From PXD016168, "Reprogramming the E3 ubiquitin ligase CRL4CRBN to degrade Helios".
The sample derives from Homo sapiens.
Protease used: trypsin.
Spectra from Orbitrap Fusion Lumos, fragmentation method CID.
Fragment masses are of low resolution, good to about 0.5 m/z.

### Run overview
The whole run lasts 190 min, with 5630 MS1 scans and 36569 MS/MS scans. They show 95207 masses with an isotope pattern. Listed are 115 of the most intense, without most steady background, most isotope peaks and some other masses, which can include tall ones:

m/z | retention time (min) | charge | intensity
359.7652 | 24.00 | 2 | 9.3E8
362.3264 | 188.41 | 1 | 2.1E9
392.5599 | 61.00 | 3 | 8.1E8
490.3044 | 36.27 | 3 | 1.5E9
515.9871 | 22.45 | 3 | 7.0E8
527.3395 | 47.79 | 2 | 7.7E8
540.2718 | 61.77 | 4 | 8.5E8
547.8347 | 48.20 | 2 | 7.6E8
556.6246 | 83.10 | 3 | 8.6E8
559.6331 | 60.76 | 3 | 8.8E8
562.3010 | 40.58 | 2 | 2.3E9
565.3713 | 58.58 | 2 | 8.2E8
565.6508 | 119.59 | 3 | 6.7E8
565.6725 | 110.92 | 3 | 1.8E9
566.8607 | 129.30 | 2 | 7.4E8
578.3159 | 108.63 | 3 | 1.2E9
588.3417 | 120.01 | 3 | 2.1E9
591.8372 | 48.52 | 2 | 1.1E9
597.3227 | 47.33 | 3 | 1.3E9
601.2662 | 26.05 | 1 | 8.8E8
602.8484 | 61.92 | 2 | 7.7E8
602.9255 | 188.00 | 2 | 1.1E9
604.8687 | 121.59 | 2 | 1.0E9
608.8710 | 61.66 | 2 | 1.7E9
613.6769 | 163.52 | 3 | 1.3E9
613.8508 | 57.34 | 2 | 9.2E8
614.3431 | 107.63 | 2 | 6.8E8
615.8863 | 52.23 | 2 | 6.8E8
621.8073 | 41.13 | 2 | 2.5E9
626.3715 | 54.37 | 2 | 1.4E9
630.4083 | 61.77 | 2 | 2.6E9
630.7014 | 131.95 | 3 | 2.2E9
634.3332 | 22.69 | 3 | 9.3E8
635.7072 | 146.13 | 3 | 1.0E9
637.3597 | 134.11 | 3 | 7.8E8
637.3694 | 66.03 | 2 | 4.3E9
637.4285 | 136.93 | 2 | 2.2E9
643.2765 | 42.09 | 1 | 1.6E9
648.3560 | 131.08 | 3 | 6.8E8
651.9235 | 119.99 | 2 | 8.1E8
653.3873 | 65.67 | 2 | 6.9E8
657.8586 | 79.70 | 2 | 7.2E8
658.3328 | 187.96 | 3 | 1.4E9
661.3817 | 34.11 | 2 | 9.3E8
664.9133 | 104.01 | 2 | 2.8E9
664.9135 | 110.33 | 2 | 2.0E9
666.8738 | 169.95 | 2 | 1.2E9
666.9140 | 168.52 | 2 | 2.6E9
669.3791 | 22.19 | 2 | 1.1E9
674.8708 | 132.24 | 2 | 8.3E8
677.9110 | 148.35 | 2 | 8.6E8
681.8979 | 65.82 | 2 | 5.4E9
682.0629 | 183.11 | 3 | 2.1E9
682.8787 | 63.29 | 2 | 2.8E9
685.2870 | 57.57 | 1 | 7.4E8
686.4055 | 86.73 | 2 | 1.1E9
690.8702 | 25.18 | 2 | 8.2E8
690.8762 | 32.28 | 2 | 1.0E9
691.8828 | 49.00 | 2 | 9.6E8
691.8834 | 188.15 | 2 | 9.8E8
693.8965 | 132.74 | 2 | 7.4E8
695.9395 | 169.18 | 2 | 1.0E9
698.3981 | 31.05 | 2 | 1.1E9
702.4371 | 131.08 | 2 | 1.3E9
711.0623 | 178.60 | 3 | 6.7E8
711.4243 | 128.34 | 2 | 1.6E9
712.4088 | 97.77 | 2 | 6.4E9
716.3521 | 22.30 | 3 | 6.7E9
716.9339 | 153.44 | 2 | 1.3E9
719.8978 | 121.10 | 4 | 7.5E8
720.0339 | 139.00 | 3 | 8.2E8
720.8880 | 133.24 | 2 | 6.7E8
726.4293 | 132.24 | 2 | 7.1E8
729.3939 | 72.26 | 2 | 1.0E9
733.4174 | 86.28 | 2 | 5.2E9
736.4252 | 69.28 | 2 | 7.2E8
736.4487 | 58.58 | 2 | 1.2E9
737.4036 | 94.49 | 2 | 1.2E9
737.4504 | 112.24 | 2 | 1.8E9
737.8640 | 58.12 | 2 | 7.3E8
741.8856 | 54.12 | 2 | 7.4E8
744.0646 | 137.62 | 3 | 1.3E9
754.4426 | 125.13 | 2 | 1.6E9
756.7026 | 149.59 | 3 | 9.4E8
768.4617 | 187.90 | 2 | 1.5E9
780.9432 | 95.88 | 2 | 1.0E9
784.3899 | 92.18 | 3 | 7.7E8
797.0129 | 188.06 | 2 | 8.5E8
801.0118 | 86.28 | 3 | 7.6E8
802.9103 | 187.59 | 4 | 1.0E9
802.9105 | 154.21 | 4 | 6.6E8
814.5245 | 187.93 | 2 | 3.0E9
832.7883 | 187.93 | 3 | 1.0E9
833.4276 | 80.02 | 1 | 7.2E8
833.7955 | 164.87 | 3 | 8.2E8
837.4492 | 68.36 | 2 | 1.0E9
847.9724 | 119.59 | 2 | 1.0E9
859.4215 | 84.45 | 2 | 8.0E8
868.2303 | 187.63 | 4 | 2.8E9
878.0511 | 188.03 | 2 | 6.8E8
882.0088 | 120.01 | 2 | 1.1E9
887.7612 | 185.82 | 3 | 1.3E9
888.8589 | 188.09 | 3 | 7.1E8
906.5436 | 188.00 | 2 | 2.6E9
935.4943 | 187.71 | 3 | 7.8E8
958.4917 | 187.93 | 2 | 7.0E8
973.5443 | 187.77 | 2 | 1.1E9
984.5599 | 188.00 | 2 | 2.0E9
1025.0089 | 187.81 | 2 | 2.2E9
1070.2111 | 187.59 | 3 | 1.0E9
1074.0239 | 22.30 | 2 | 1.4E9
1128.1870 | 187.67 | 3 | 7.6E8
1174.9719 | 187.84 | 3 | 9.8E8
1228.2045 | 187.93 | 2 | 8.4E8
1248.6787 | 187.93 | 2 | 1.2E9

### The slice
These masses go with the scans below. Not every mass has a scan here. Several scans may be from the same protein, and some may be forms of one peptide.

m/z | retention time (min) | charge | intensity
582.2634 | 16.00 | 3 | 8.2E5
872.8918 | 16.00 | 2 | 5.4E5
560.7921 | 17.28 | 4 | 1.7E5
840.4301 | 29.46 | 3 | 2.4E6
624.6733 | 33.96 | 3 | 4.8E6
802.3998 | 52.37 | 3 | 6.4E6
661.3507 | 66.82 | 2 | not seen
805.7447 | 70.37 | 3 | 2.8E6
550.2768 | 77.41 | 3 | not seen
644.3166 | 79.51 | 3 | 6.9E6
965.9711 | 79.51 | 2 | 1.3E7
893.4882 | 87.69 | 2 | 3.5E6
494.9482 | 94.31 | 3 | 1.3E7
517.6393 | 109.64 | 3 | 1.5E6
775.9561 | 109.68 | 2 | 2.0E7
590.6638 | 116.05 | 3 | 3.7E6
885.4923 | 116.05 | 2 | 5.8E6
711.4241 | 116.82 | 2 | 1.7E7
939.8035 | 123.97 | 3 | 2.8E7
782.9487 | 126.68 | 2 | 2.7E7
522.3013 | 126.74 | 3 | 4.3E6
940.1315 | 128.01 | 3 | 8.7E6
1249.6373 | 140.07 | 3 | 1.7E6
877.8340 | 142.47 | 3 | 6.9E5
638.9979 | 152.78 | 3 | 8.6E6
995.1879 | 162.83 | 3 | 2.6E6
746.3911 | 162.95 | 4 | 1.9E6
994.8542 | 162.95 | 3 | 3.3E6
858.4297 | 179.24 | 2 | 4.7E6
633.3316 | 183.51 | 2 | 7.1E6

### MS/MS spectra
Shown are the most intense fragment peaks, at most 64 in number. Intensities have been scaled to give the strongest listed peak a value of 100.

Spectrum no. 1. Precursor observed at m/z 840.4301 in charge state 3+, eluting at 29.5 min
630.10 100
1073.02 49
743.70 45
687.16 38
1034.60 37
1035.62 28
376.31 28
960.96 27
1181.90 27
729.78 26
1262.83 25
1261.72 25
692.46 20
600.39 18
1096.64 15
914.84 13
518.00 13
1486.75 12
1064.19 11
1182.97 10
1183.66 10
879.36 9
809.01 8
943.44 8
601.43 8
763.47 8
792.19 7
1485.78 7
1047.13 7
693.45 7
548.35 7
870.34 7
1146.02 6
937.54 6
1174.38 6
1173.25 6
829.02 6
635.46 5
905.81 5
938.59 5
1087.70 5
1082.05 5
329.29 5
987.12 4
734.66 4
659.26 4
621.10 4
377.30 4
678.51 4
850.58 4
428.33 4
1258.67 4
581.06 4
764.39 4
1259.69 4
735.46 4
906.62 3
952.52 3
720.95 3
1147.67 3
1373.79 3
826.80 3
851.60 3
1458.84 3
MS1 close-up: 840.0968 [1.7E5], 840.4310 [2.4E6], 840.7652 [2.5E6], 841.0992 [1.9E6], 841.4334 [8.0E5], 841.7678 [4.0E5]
Fragment matches: y1 at 376.31; y3 at 548.35; y4 at 635.46; y5 at 692.46; y6 at 763.47; y7 at 850.58; y8 at 937.54; y9 at 1034.60; y9++ at 518.00; y10 at 1147.67; y11 at 1261.72; y17++ at 960.96; b1 at 329.29; b2 at 428.33; b4 at 600.39; b10 at 1258.67; b10++ at 630.10; b11++ at 687.16; b12 at 1485.78; b12++ at 743.70; b13++ at 792.19; b15++ at 879.36; b16++ at 914.84; y15-H2O++ at 809.01; y1 M+1 at 377.30; b4 M+1 at 601.43; y5 M+1 at 693.45; y6 M+1 at 764.39; y7 M+1 at 851.60; y9 M+1 at 1035.62; b10 M+1 at 1259.69
First choice: (+229.16)-VVGDRENGSDNLPSSAGSGDK(+229.16) (almost certain, 99%)
Source protein: Tumor protein D54 (TPD52L2, O43399)

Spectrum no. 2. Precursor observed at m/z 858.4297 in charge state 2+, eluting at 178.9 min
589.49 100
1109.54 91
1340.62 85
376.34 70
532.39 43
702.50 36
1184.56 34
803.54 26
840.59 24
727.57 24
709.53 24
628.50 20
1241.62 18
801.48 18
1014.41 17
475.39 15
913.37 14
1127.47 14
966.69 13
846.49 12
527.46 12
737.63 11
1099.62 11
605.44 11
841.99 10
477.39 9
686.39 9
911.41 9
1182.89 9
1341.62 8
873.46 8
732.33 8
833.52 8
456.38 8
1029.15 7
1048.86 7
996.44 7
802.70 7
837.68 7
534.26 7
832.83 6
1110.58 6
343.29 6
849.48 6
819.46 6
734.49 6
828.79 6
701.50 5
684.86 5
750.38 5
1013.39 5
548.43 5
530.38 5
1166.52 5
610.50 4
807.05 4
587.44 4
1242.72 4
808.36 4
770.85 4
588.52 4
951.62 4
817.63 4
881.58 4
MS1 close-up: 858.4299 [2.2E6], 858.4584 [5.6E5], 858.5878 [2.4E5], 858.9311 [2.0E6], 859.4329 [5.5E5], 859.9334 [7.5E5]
Fragment matches: y1 at 376.34; y2 at 475.39; y3 at 532.39; y4 at 589.49; y5 at 702.50; y6 at 803.54; y7 at 966.69; y8++ at 548.43; y9 at 1182.89; y10++ at 684.86; b4 at 534.26; b6 at 750.38; b7 at 913.37; b8 at 1014.41; b9 at 1127.47; b10 at 1184.56; b11 at 1241.62; b12 at 1340.62; b6-H2O at 732.33; b8-H2O at 996.44; b9-H2O at 1109.54; b10-H2O at 1166.52; p-H2O++ at 849.48; b9-H2O M+1 at 1110.58; b11 M+1 at 1242.72; b12 M+1 at 1341.62
First choice: (+42.01)-SSMWSEYTIGGVK(+229.16) (almost certain, 99%)
Source protein: Fanconi anemia group J protein (BRIP1, Q9BX63)

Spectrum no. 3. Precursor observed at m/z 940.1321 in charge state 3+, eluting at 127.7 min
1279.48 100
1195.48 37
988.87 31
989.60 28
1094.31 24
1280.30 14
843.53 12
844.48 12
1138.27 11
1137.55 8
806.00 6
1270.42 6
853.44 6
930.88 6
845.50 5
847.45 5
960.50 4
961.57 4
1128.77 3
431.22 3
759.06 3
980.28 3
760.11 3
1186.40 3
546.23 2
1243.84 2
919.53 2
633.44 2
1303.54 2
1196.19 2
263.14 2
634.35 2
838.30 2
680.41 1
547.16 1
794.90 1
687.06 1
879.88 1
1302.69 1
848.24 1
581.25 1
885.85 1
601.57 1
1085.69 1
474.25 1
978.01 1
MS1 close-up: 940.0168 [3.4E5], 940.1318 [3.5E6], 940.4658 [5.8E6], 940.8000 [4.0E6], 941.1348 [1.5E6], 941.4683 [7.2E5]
Fragment matches: y4 at 431.22; y5 at 546.23; y6 at 633.44; y8 at 843.53; y13++ at 759.06; b6 at 847.45; b7 at 960.50; b16++ at 988.87
First choice: (+229.16)-EN(+0.98)GSDNLPSSAGSGDK(+229.16)PLSDPAPF (highly likely, 90%) or (+229.16)-ENGSDN(+0.98)LPSSAGSGDK(+229.16)PLSDPAPF (less likely, 5%)
The peaks do not settle the modification site.
Source protein: Tumor protein D54 (TPD52L2, O43399)

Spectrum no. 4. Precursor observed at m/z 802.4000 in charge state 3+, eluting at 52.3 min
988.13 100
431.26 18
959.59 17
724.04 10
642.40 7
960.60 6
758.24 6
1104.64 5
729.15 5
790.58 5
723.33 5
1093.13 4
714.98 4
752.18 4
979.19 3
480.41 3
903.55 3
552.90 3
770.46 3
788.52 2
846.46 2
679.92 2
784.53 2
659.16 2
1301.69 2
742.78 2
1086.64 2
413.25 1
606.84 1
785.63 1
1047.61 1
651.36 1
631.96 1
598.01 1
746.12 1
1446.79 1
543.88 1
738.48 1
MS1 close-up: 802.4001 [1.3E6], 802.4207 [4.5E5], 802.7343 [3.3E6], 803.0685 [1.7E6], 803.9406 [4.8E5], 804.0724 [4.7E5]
Fragment matches: y4 at 431.26; y5 at 788.52; y6 at 903.55; y8 at 1047.61; y9 at 1104.64; y9++ at 552.90; y13 at 1446.79; y13++ at 724.04; b6 at 846.46; b7 at 959.59; b11 at 1301.69; b12++ at 679.92; b13++ at 723.33; b14++ at 752.18; b16++ at 988.13; b18++ at 1093.13; y5-H2O at 770.46; b11-H2O++ at 642.40; b16-H2O++ at 979.19
First choice: (+229.16)-ENGSDNLPSSAGSGDK(+229.16)PLSD (almost certain, 99%)
Source protein: Tumor protein D54 (TPD52L2, O43399)

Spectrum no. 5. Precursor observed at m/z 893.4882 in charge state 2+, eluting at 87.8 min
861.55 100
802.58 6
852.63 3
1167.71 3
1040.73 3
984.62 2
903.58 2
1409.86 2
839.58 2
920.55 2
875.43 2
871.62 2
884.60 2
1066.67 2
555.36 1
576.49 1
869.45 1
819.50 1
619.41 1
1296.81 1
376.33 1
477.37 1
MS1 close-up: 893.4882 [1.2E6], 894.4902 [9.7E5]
Fragment matches: y1 at 376.33; y2 at 477.37; y3 at 576.49; y5 at 802.58; y6 at 903.58; y8 at 1167.71; b3 at 619.41; b6 at 984.62
First choice: (+229.16)-M(+15.99)LETYTPEVTK(+229.16) (highly likely, 90%)
Source protein: Exportin-7 (XPO7, Q9UIA9)

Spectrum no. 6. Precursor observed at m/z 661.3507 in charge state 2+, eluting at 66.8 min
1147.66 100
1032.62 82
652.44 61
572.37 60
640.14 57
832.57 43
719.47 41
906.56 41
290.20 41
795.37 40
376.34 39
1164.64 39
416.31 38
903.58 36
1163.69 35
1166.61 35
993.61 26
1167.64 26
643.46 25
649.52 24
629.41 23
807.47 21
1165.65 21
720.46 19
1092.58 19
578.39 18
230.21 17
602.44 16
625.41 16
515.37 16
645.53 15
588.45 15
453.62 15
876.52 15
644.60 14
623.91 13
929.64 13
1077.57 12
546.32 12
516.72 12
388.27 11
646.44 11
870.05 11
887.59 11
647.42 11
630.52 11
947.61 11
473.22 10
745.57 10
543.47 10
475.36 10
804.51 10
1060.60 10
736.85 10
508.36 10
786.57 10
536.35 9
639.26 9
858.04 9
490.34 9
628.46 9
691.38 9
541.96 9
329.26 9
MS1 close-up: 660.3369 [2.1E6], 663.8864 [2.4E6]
Fragment matches: y2 at 290.20; y4 at 490.34; y7 at 807.47; y8 at 906.56; b2 at 416.31; b3 at 515.37; b4 at 572.37; b5 at 719.47; b6 at 832.57; b7 at 903.58; b8 at 1032.62; b9 at 1147.66; y4-NH3 at 473.22; a2 at 388.27; a6 at 804.51; p-H2O++ at 652.44; b5 M+1 at 720.46
First choice: (+229.16)-GEVGFLAEDR (almost certain, 99%)
Source protein: DNA-binding protein SMUBP-2 (IGHMBP2, P38935)

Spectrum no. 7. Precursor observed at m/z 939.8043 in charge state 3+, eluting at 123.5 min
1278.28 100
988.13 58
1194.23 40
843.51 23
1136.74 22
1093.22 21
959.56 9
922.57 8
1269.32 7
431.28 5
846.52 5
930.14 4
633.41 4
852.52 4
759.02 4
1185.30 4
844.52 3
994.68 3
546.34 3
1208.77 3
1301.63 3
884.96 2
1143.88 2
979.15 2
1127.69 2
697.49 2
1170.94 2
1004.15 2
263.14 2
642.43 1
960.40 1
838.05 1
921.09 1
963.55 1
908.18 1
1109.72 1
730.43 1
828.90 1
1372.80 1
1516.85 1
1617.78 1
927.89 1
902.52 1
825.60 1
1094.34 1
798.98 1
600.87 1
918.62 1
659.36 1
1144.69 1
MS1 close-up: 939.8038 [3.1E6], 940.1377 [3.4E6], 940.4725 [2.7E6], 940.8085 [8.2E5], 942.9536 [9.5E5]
Against scan 3, this peptide measures about 0.98 Da lighter. Recurring here: scan 3's y4, y5, y6, y8 and y13++.
Fragment matches: y4 at 431.28; y5 at 546.34; y6 at 633.41; y8 at 843.51; y13 at 1516.85; y13++ at 759.02; y17++ at 930.14; b6 at 846.52; b7 at 959.56; b11 at 1301.63; b15 at 1617.78; b16++ at 988.13; b18++ at 1093.22; b19++ at 1136.74; b20++ at 1194.23; b22++ at 1278.28; b20-H2O++ at 1185.30; b22-H2O++ at 1269.32; y8 M+1 at 844.52; b7 M+1 at 960.40
First choice: (+229.16)-ENGSDNLPSSAGSGDK(+229.16)PLSDPAPF (almost certain, 99%)
Source protein: Tumor protein D54 (TPD52L2, O43399)

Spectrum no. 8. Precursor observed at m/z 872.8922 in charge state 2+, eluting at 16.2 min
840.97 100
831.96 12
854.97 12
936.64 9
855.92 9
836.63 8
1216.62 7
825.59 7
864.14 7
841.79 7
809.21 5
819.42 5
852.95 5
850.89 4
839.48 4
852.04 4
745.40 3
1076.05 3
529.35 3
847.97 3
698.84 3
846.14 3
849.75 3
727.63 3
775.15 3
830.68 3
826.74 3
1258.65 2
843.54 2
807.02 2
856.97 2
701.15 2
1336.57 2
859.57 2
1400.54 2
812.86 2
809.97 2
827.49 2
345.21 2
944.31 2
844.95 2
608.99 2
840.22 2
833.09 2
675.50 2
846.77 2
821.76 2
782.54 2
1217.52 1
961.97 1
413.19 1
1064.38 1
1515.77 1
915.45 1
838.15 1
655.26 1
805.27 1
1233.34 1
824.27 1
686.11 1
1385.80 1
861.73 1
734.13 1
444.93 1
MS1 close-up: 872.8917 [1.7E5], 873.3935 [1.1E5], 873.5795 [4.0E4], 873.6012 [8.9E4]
Fragment matches: y7 at 809.21; y12 at 1400.54; b6 at 936.64
First choice: (+229.16)-DFTNNDM(+15.99)NQGTSR (highly likely, 90%)
Source protein: Fanconi anemia group J protein (BRIP1, Q9BX63)

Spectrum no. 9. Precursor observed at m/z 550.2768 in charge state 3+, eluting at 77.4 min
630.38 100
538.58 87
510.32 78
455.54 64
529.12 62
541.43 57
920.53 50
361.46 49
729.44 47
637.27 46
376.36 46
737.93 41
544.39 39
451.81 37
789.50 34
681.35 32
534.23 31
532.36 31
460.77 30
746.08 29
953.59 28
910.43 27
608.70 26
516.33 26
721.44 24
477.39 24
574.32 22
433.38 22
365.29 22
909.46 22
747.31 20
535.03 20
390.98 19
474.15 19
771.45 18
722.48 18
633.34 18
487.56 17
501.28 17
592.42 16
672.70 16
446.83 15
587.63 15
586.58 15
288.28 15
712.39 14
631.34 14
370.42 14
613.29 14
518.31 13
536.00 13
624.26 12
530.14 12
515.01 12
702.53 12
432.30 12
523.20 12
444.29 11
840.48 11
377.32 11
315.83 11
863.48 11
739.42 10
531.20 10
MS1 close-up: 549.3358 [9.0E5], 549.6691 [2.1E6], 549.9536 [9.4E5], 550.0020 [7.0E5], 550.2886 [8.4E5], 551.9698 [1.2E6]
Fragment matches: y2 at 288.28; y4 at 516.33; y5 at 630.38; y5++ at 315.83; y6 at 729.44; y6++ at 365.29; b5 at 789.50; b6 at 920.53; b6++ at 460.77; b7++ at 510.32; b9++ at 624.26; b10++ at 681.35; b11++ at 737.93; b5-H2O at 771.45; b6-H2O++ at 451.81; y8++ or b2 at 474.15; p-H2O+++ at 544.39; y5 M+1 at 631.34
First choice: (+229.16)-DELDSMVNNNIR (almost certain, 99%)
Source protein: Fanconi anemia group J protein (BRIP1, Q9BX63)

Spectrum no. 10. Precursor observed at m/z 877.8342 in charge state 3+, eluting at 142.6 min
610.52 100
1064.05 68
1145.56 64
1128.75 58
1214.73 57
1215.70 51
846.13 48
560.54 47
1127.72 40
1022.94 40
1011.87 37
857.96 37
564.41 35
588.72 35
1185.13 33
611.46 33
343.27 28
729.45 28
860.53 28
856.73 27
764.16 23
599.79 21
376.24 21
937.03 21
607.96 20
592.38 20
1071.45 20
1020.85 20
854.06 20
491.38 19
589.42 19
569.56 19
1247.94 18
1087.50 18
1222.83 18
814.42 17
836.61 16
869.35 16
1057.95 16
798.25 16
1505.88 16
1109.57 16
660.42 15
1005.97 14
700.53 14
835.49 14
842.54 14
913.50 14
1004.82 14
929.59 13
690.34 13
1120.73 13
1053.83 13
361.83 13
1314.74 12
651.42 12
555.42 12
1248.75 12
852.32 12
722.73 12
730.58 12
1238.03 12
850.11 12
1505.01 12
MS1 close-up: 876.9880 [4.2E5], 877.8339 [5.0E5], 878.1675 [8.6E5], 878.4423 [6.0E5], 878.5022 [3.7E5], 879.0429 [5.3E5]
Fragment matches: y1 at 376.24; y2 at 491.38; y3 at 592.38; y4 at 729.45; y5 at 842.54; y6 at 929.59; y8 at 1127.72; y8++ at 564.41; y9 at 1214.73; y9++ at 607.96; y16+++ at 599.79; y18++ at 1011.87; y21++ at 1145.56; b1 at 343.27; b4 at 610.52; b6 at 835.49; b9++ at 560.54; b14 at 1505.01; b16++ at 852.32; b19++ at 1020.85; b20++ at 1071.45; b21++ at 1128.75; b13-H2O++ at 700.53; b4 M+1 at 611.46; y4 M+1 at 730.58; y9 M+1 at 1215.70
First choice: (+229.16)-LPGIPQGNLGAAVSPTSIHTDK(+229.16) (almost certain, 99%)
Source protein: Transcription factor SOX-5 (SOX5, P35711)

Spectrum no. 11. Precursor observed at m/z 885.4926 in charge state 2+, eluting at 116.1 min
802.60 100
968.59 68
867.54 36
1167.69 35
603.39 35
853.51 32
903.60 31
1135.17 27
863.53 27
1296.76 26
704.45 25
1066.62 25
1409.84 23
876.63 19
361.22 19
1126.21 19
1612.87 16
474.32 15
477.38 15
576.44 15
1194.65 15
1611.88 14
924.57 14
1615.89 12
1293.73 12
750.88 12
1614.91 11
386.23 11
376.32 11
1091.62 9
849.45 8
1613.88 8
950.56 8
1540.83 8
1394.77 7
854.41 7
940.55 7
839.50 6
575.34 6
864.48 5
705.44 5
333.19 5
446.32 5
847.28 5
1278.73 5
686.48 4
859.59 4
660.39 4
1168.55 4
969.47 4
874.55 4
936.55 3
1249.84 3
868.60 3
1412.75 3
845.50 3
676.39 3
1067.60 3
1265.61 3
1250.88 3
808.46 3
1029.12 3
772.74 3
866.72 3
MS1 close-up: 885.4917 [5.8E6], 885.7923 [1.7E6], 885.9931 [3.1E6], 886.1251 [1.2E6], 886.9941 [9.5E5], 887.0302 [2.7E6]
Compared with scan 5, this peptide measures about 15.99 Da lighter. Recurring here: scan 5's y1, y2, y3, y5, y6 and y8. Moved by the same mass: scan 5's b3 to 603.39, b6 to 968.59.
Fragment matches: y1 at 376.32; y2 at 477.38; y3 at 576.44; y5 at 802.60; y6 at 903.60; y7 at 1066.62; y8 at 1167.69; y9 at 1296.76; y10 at 1409.84; b1 at 361.22; b2 at 474.32; b3 at 603.39; b4 at 704.45; b5 at 867.54; b6 at 968.59; b8 at 1194.65; b9 at 1293.73; b10 at 1394.77; y9-H2O at 1278.73; b4-H2O at 686.48; b5-H2O at 849.45; b6-H2O at 950.56; a1 at 333.19; a2 at 446.32; a4 at 676.39; a5 at 839.50; a6 at 940.55; p-H2O++ at 876.63; b5 M+1 at 868.60; b6 M+1 at 969.47; y7 M+1 at 1067.60; y8 M+1 at 1168.55
First choice: (+229.16)-MLETYTPEVTK(+229.16) (almost certain, 99%)
Source protein: Exportin-7 (XPO7, Q9UIA9)

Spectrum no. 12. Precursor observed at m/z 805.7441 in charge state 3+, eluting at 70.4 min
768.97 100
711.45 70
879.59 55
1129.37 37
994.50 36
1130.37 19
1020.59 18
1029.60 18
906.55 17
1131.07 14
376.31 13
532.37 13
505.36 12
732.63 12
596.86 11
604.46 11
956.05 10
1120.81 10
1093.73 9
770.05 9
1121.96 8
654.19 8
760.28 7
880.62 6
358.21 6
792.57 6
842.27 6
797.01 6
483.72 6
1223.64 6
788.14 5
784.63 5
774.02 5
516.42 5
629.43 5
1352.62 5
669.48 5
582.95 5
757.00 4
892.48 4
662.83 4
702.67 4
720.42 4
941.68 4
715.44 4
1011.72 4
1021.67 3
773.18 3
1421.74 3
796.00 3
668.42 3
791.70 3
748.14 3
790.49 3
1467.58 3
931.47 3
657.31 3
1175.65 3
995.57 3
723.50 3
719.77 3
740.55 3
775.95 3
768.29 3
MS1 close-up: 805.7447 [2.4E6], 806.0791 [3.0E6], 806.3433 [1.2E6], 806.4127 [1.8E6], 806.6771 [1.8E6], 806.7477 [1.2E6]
Fragment matches: y1 at 376.31; y2 at 505.36; y3 at 604.46; y4 at 732.63; y5 at 879.59; y6 at 994.50; y8 at 1223.64; y9 at 1352.62; y10 at 1467.58; y15++ at 1029.60; b3 at 516.42; b4 at 629.43; b5 at 792.57; b7++ at 532.37; b8++ at 596.86; b10 at 1421.74; b10++ at 711.45; b11++ at 768.97; b13++ at 906.55; b14++ at 956.05; y4-NH3 at 715.44; b8-NH3 at 1175.65; b15++ or y15-H2O++ at 1020.59; y5 M+1 at 880.62; y6 M+1 at 995.57
First choice: (+229.16)-QASIYRDENDDFQVEK(+229.16) (almost certain, 99%)
Source protein: Fanconi anemia group J protein (BRIP1, Q9BX63)

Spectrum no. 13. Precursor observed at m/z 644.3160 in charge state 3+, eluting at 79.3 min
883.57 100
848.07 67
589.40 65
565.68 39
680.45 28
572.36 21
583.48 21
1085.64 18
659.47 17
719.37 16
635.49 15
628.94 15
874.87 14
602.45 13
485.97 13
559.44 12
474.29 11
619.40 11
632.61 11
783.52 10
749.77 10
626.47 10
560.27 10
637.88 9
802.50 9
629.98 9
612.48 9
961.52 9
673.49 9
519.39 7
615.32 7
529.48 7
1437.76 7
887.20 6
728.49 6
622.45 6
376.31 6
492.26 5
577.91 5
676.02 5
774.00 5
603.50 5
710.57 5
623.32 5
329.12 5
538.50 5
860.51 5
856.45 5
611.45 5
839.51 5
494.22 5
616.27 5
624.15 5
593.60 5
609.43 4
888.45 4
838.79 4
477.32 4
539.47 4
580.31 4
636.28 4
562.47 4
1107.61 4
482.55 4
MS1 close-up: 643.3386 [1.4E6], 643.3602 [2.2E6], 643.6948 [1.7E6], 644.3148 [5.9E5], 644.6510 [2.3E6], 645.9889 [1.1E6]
Fragment matches: y4 at 494.22; y7 at 856.45; b4 at 659.47; b6 at 860.51; b7++ at 474.29; b8++ at 538.50; b9++ at 602.45; b10++ at 637.88; b11 at 1437.76; b11++ at 719.37; b12++ at 783.52; b13++ at 848.07; b14++ at 883.57; b10-H2O++ at 628.94
First choice: (+229.16)-QTTVSNSQQAYQEAF (highly likely, 90%)
Source protein: 14-3-3 protein beta/alpha (YWHAB, P31946)

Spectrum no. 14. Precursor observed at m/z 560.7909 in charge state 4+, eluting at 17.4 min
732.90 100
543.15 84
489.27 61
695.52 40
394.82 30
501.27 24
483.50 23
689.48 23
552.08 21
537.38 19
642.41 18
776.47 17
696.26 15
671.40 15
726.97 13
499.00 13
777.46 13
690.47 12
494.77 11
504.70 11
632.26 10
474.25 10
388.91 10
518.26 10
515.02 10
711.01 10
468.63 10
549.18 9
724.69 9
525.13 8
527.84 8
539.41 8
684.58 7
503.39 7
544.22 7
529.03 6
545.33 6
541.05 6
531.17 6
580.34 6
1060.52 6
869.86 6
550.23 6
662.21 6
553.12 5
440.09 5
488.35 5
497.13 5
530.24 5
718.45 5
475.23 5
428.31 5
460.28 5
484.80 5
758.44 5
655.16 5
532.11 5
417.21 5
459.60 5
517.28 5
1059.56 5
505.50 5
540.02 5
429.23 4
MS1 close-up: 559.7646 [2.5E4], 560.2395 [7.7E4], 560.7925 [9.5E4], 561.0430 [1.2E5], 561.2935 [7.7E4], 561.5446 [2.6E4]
Fragment matches: -
First choice: none found

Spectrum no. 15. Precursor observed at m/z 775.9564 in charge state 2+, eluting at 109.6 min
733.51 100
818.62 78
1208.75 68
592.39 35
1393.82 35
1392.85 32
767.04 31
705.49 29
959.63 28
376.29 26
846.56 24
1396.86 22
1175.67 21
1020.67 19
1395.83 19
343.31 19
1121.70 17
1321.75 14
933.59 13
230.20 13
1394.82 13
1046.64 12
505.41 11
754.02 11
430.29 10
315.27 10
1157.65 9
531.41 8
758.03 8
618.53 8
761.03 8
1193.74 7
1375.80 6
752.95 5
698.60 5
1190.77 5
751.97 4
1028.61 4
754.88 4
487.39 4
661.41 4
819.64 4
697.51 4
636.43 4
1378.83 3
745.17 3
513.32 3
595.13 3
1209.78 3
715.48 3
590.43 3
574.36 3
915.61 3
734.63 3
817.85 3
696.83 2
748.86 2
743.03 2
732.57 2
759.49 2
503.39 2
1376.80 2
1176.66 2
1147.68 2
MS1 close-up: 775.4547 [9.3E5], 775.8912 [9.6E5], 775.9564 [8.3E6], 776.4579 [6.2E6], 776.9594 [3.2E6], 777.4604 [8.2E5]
Fragment matches: y1 at 376.29; y2 at 505.41; y3 at 592.39; y4 at 705.49; y5 at 818.62; y6 at 933.59; y7 at 1020.67; y8 at 1121.70; y9 at 1208.75; b1 at 343.31; b2 at 430.29; b3 at 531.41; b4 at 618.53; b5 at 733.51; b6 at 846.56; b7 at 959.63; b8 at 1046.64; b9 at 1175.67; y2-H2O at 487.39; y3-H2O at 574.36; y6-H2O at 915.61; y9-H2O at 1190.77; b3-H2O at 513.32; b5-H2O at 715.48; b8-H2O at 1028.61; b9-H2O at 1157.65; a1 at 315.27; a3 at 503.39; a4 at 590.43; a9 at 1147.68; p-H2O++ at 767.04; b5 M+1 at 734.63; y5 M+1 at 819.64; b9 M+1 at 1176.66; y9 M+1 at 1209.78
First choice: (+229.16)-ISTSDILSEK(+229.16) (almost certain, 99%)
Source protein: Zinc finger C3H1 domain-containing protein (ZFC3H1, O60293)

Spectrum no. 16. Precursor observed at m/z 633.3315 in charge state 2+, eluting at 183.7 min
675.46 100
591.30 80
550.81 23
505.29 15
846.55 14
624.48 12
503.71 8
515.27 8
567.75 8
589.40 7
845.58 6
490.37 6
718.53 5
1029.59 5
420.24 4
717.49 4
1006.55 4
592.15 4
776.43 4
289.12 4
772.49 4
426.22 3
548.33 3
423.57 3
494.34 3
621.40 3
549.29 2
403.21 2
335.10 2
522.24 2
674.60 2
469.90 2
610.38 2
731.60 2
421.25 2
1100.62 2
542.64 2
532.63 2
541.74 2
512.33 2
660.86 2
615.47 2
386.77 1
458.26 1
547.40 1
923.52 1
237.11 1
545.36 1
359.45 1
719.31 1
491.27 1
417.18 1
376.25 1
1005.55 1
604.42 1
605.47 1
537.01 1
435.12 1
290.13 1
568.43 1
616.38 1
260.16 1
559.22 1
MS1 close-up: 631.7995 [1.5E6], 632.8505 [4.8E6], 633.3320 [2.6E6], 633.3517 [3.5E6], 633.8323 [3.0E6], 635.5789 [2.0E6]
Fragment matches: y4 at 494.34; y5 at 591.30; y7 at 776.43; b2 at 490.37; b4 at 675.46; b5 at 772.49; b7 at 1029.59; p-H2O++ at 624.48; b2 M+1 at 491.27; y5 M+1 at 592.15
First choice: (+229.16)-LFGQPPC(+57.02)AF (almost certain, 99%)
Source protein: tRNA (uracil-5-)-methyltransferase homolog A (TRMT2A, Q8IZ69)

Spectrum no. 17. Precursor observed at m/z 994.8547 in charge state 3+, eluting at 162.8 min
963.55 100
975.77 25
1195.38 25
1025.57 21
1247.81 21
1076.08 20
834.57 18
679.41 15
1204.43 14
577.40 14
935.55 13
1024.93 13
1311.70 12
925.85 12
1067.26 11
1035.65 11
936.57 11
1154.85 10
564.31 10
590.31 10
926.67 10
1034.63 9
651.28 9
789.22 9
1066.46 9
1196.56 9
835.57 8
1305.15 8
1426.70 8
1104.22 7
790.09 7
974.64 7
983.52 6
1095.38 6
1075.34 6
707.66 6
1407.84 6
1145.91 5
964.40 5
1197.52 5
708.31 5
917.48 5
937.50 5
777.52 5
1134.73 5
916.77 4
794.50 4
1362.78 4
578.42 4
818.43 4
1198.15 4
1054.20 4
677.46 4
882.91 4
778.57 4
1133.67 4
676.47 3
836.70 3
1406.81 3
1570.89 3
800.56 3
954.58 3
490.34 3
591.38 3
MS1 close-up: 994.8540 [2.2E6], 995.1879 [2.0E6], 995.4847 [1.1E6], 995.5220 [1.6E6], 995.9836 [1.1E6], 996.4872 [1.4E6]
Fragment matches: y2 at 490.34; y3 at 577.40; y4 at 676.47; y5 at 777.52; y6 at 834.57; y7 at 935.55; y8 at 1034.63; y9 at 1133.67; y12 at 1406.81; b4 at 590.31; b6 at 800.56; b10++ at 651.28; b12++ at 789.22; b15++ at 925.85; b17++ at 1024.93; y3 M+1 at 578.42; b4 M+1 at 591.38; y6 M+1 at 835.57
First choice: (+229.16)-SASDPIHTFDLYGSEVVTGTVSNK(+229.16) (almost certain, 99%)
Source protein: WD repeat-containing protein 81 (WDR81, Q562E7)

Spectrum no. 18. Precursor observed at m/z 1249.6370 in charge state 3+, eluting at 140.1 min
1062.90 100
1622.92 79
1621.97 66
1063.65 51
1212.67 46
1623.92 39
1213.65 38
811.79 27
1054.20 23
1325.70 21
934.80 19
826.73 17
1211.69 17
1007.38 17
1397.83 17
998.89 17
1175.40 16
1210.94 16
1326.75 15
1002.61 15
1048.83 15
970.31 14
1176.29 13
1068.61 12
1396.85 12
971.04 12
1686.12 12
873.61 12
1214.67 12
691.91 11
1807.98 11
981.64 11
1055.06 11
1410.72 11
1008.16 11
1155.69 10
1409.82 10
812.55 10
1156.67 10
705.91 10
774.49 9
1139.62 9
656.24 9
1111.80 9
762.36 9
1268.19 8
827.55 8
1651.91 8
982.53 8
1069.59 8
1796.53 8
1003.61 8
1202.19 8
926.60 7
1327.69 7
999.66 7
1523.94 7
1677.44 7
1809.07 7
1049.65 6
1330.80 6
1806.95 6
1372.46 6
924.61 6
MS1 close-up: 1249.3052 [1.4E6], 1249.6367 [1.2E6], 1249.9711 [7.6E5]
Fragment matches: y6 at 924.61; y7 at 981.64; y8 at 1068.61; y9 at 1155.69; y10 at 1212.67; y11 at 1325.70; y12 at 1396.85; y14 at 1621.97; y16 at 1806.95; b5 at 774.49; b6 at 873.61; b7 at 1002.61; b8 at 1139.62; b11 at 1410.72; b11++ at 705.91; b12 at 1523.94; b18++ at 1062.90; b19++ at 1111.80; b31++ at 1686.12; b18-H2O++ at 1054.20; b21-H2O++ at 1202.19; b24-H2O++ at 1330.80; y7 M+1 at 982.53; b7 M+1 at 1003.61; y8 M+1 at 1069.59; y10 M+1 at 1213.65; y11 M+1 at 1326.75; y14 M+1 at 1622.92
First choice: (+229.16)-VMSNLVEHN(+0.98)GVLESEAGQPQALGSSGTC(+57.02)SSLK(+229.16) selected as M+1 (highly likely, 90%)
Source protein: Ribosomal RNA processing protein 1 homolog B (RRP1B, Q14684)

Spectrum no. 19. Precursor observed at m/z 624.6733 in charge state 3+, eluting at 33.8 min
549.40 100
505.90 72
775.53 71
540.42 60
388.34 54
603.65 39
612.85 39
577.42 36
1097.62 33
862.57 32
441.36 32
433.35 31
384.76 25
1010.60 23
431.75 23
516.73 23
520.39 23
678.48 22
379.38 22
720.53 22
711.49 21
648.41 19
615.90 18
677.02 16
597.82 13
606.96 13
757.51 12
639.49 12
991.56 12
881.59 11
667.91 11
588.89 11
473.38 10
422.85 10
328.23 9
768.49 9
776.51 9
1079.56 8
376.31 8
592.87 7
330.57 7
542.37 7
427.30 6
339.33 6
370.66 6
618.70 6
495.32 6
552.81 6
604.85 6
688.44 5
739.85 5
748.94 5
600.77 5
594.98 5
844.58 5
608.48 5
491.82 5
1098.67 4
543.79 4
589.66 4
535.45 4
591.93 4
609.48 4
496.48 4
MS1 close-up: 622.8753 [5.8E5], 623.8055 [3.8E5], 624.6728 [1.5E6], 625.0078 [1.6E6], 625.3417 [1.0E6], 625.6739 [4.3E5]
Fragment matches: y1 at 376.31; y2 at 433.35; y3 at 520.39; y4 at 577.42; y5 at 678.48; y6 at 775.53; y6++ at 388.34; y7 at 862.57; y7++ at 431.75; y8 at 991.56; y9++ at 552.81; b2 at 495.32; b3++ at 328.23; b4 at 768.49; b4++ at 384.76; b5 at 881.59; b5++ at 441.36; b6 at 1010.60; b7 at 1097.62; b7++ at 549.40; b8++ at 597.82; b9++ at 648.41; b10++ at 677.02; b11++ at 720.53; y6-H2O at 757.51; y6-H2O++ at 379.38; y7-H2O at 844.58; y7-H2O++ at 422.85; b7-H2O++ at 540.42; b8-H2O++ at 588.89; b9-H2O++ at 639.49; b10-H2O++ at 667.91; b11-H2O++ at 711.49; b6++ or y12+++ at 505.90; y6 M+1 at 776.51; b7 M+1 at 1098.67
First choice: (+229.16)-QHC(+57.02)LLESPTGSGK(+229.16) (almost certain, 99%)
Source protein: Fanconi anemia group J protein (BRIP1, Q9BX63)

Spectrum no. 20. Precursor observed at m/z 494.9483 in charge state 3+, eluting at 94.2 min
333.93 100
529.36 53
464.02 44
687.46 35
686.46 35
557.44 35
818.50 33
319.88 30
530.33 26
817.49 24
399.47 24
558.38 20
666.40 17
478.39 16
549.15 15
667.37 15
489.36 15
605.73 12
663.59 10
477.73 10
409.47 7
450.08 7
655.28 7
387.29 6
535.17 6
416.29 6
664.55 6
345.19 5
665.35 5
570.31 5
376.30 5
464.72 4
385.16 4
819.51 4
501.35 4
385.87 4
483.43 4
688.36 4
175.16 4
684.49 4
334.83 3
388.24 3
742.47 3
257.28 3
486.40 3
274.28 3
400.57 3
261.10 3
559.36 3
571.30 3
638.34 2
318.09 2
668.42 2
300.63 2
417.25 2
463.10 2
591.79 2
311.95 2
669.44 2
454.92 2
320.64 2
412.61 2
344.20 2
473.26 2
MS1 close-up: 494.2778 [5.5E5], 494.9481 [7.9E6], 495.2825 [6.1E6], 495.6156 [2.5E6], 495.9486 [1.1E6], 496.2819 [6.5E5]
Fragment matches: y1 at 175.16; y2 at 274.28; y3 at 387.29; y5 at 557.44; y6 at 686.46; y7 at 817.49; y8++ at 477.73; b1 at 345.19; b2 at 416.29; b3 at 529.36; b4 at 666.40; b4++ at 333.93; b5++ at 399.47; b6++ at 464.02; b8++ at 549.15; b9++ at 605.73; a3 at 501.35; p-H2O+++ at 489.36; b2 M+1 at 417.25
First choice: (+229.16)-DALHMEGLIVR (almost certain, 99%)
Source protein: Protein fem-1 homolog B (FEM1B, Q9UK73)

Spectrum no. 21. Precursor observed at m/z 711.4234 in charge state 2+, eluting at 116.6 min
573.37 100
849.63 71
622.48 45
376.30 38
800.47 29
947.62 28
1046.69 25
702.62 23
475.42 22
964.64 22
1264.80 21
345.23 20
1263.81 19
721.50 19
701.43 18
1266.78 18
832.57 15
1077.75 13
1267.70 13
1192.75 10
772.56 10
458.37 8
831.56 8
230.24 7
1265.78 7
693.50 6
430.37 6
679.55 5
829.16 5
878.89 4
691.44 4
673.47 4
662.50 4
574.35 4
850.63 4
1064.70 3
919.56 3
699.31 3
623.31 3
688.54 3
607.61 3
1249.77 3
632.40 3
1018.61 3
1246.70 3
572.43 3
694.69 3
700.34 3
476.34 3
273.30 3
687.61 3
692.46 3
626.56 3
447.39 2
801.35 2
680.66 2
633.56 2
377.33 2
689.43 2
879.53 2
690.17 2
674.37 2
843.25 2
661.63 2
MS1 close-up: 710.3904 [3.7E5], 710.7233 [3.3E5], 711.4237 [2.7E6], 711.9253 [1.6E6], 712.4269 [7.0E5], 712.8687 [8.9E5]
Fragment matches: y1 at 376.30; y2 at 475.42; y3 at 622.48; y4 at 721.50; y5 at 849.63; y6 at 964.64; y7 at 1077.75; b1 at 345.23; b2 at 458.37; b3 at 573.37; b4 at 701.43; b5 at 800.47; b6 at 947.62; b7 at 1046.69; y5-H2O at 831.56; y5-NH3 at 832.57; a2 at 430.37; a4 at 673.47; a5 at 772.56; a6 at 919.56; a7 at 1018.61; p-H2O++ at 702.62; y1 M+1 at 377.33; y2 M+1 at 476.34; b3 M+1 at 574.35; y3 M+1 at 623.31; b5 M+1 at 801.35; y5 M+1 at 850.63
First choice: (+229.16)-DIDQVFVK(+229.16) (almost certain, 99%)
Source protein: DNA-binding protein SMUBP-2 (IGHMBP2, P38935)

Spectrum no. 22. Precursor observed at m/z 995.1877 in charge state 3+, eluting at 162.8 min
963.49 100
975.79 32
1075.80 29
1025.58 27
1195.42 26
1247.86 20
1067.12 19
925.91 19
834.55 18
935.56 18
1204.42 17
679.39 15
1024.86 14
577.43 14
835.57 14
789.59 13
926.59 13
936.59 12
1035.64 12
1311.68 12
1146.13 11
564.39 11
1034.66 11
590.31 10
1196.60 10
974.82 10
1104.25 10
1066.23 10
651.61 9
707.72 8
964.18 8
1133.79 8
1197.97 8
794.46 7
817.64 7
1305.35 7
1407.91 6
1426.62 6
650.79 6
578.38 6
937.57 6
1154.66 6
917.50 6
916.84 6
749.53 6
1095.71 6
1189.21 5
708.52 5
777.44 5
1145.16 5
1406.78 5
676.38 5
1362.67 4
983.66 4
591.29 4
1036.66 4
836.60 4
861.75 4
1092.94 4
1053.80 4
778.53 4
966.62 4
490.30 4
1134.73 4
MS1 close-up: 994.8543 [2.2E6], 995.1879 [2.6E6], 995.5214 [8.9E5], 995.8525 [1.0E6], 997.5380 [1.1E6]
Fragment matches: y2 at 490.30; y3 at 577.43; y4 at 676.38; y5 at 777.44; y6 at 834.55; y7 at 935.56; y8 at 1034.66; y9 at 1133.79; y12 at 1406.78; b4 at 590.31; b7 at 937.57; b11++ at 707.72; b15++ at 925.91; b16++ at 974.82; b17++ at 1024.86; b18-H2O++ at 1066.23; b20-H2O++ at 1145.16; y3 M+1 at 578.38; b4 M+1 at 591.29; y7 M+1 at 936.59; y9 M+1 at 1134.73
First choice: (+229.16)-SASDPIHTFDLYGSEVVTGTVSNK(+229.16) selected as M+1 (almost certain, 99%)
Source protein: WD repeat-containing protein 81 (WDR81, Q562E7)

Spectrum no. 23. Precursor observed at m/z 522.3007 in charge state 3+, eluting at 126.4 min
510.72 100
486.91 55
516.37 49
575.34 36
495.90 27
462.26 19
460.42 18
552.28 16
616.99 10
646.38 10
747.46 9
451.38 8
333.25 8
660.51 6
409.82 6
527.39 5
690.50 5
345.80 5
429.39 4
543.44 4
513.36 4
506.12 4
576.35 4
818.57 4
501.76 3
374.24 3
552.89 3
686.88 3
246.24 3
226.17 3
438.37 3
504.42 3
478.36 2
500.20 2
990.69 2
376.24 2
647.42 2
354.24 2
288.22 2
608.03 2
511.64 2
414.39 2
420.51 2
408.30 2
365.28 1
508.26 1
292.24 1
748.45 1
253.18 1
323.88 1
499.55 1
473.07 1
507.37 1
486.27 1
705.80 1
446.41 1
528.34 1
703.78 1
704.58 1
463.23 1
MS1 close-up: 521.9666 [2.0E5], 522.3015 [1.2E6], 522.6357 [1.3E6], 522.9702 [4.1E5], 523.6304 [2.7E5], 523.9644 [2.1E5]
Fragment matches: y2 at 246.24; y3 at 333.25; y4 at 462.26; y5 at 575.34; y6 at 646.38; y7 at 747.46; y7++ at 374.24; y8++ at 438.37; b3 at 527.39; b4 at 690.50; b5 at 818.57; b6++ at 460.42; b7 at 990.69; b7++ at 495.90; b8++ at 552.28; b9++ at 616.99; b10++ at 660.51; y8-H2O++ at 429.39; y9-H2O++ at 510.72; b6-H2O++ at 451.38; b7-H2O++ at 486.91; b8-H2O++ at 543.44; p-H2O+++ at 516.37; y4 M+1 at 463.23; b3 M+1 at 528.34; y6 M+1 at 647.42; y7 M+1 at 748.45
First choice: (+229.16)-LALYQTAIESAR (almost certain, 99%)
Source protein: Coiled-coil and C2 domain-containing protein 1A (CC2D1A, Q6P1N0)

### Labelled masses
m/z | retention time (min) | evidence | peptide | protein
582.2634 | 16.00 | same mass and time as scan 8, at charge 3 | (+229.16)-DFTNNDM(+15.99)NQGTSR | BRIP1
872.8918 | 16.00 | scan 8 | (+229.16)-DFTNNDM(+15.99)NQGTSR | BRIP1
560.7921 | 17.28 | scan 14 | unknown | -
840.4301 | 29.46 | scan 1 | (+229.16)-VVGDRENGSDNLPSSAGSGDK(+229.16) | TPD52L2
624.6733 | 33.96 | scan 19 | (+229.16)-QHC(+57.02)LLESPTGSGK(+229.16) | BRIP1
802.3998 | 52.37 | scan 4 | (+229.16)-ENGSDNLPSSAGSGDK(+229.16)PLSD | TPD52L2
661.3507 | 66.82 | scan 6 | (+229.16)-GEVGFLAEDR | IGHMBP2
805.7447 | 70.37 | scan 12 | (+229.16)-QASIYRDENDDFQVEK(+229.16) | BRIP1
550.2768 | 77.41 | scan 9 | (+229.16)-DELDSMVNNNIR | BRIP1
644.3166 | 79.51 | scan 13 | (+229.16)-QTTVSNSQQAYQEAF | YWHAB
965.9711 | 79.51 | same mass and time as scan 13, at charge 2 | (+229.16)-QTTVSNSQQAYQEAF | YWHAB
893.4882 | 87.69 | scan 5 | (+229.16)-M(+15.99)LETYTPEVTK(+229.16) | XPO7
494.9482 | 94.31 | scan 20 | (+229.16)-DALHMEGLIVR | FEM1B
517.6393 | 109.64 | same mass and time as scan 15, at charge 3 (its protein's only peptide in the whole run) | (+229.16)-ISTSDILSEK(+229.16) | ZFC3H1 (rests on one peptide)
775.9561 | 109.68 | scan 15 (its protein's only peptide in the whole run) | (+229.16)-ISTSDILSEK(+229.16) | ZFC3H1 (rests on one peptide)
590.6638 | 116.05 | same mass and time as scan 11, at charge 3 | (+229.16)-MLETYTPEVTK(+229.16) | XPO7
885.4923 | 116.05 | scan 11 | (+229.16)-MLETYTPEVTK(+229.16) | XPO7
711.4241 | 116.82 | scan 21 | (+229.16)-DIDQVFVK(+229.16) | IGHMBP2
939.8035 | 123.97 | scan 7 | (+229.16)-ENGSDNLPSSAGSGDK(+229.16)PLSDPAPF | TPD52L2
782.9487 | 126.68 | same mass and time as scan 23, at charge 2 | (+229.16)-LALYQTAIESAR | CC2D1A
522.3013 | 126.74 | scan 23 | (+229.16)-LALYQTAIESAR | CC2D1A
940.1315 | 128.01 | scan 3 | (+229.16)-EN(+0.98)GSDNLPSSAGSGDK(+229.16)PLSDPAPF (site uncertain) | TPD52L2
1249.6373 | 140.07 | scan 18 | (+229.16)-VMSNLVEHN(+0.98)GVLESEAGQPQALGSSGTC(+57.02)SSLK(+229.16) selected as M+1 | RRP1B
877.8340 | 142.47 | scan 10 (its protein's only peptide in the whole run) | (+229.16)-LPGIPQGNLGAAVSPTSIHTDK(+229.16) | SOX5 (rests on one peptide)
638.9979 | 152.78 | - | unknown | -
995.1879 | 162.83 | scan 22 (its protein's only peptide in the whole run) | (+229.16)-SASDPIHTFDLYGSEVVTGTVSNK(+229.16) selected as M+1 | WDR81 (rests on one peptide)
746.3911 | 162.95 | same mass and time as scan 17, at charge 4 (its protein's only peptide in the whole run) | (+229.16)-SASDPIHTFDLYGSEVVTGTVSNK(+229.16) | WDR81 (rests on one peptide)
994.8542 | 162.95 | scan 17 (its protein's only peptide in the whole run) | (+229.16)-SASDPIHTFDLYGSEVVTGTVSNK(+229.16) | WDR81 (rests on one peptide)
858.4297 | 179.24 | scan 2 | (+42.01)-SSMWSEYTIGGVK(+229.16) | BRIP1
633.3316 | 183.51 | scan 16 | (+229.16)-LFGQPPC(+57.02)AF | TRMT2A

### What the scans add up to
- Scans 1, 3, 4 and 7: 3 peptides of Tumor protein D54 (TPD52L2, O43399). These scans cover residues 178-206 of its 206 residues.
- Scans 2, 8, 9, 12 and 19: 5 peptides of Fanconi anemia group J protein (BRIP1, Q9BX63). These scans cover residues 2-14, 40-52, 94-106, 143-158 and 420-431 of its 1249 residues.
- Scans 6 and 21: 2 peptides of DNA-binding protein SMUBP-2 (IGHMBP2, P38935). These scans cover residues 299-306 and 586-595 of its 993 residues.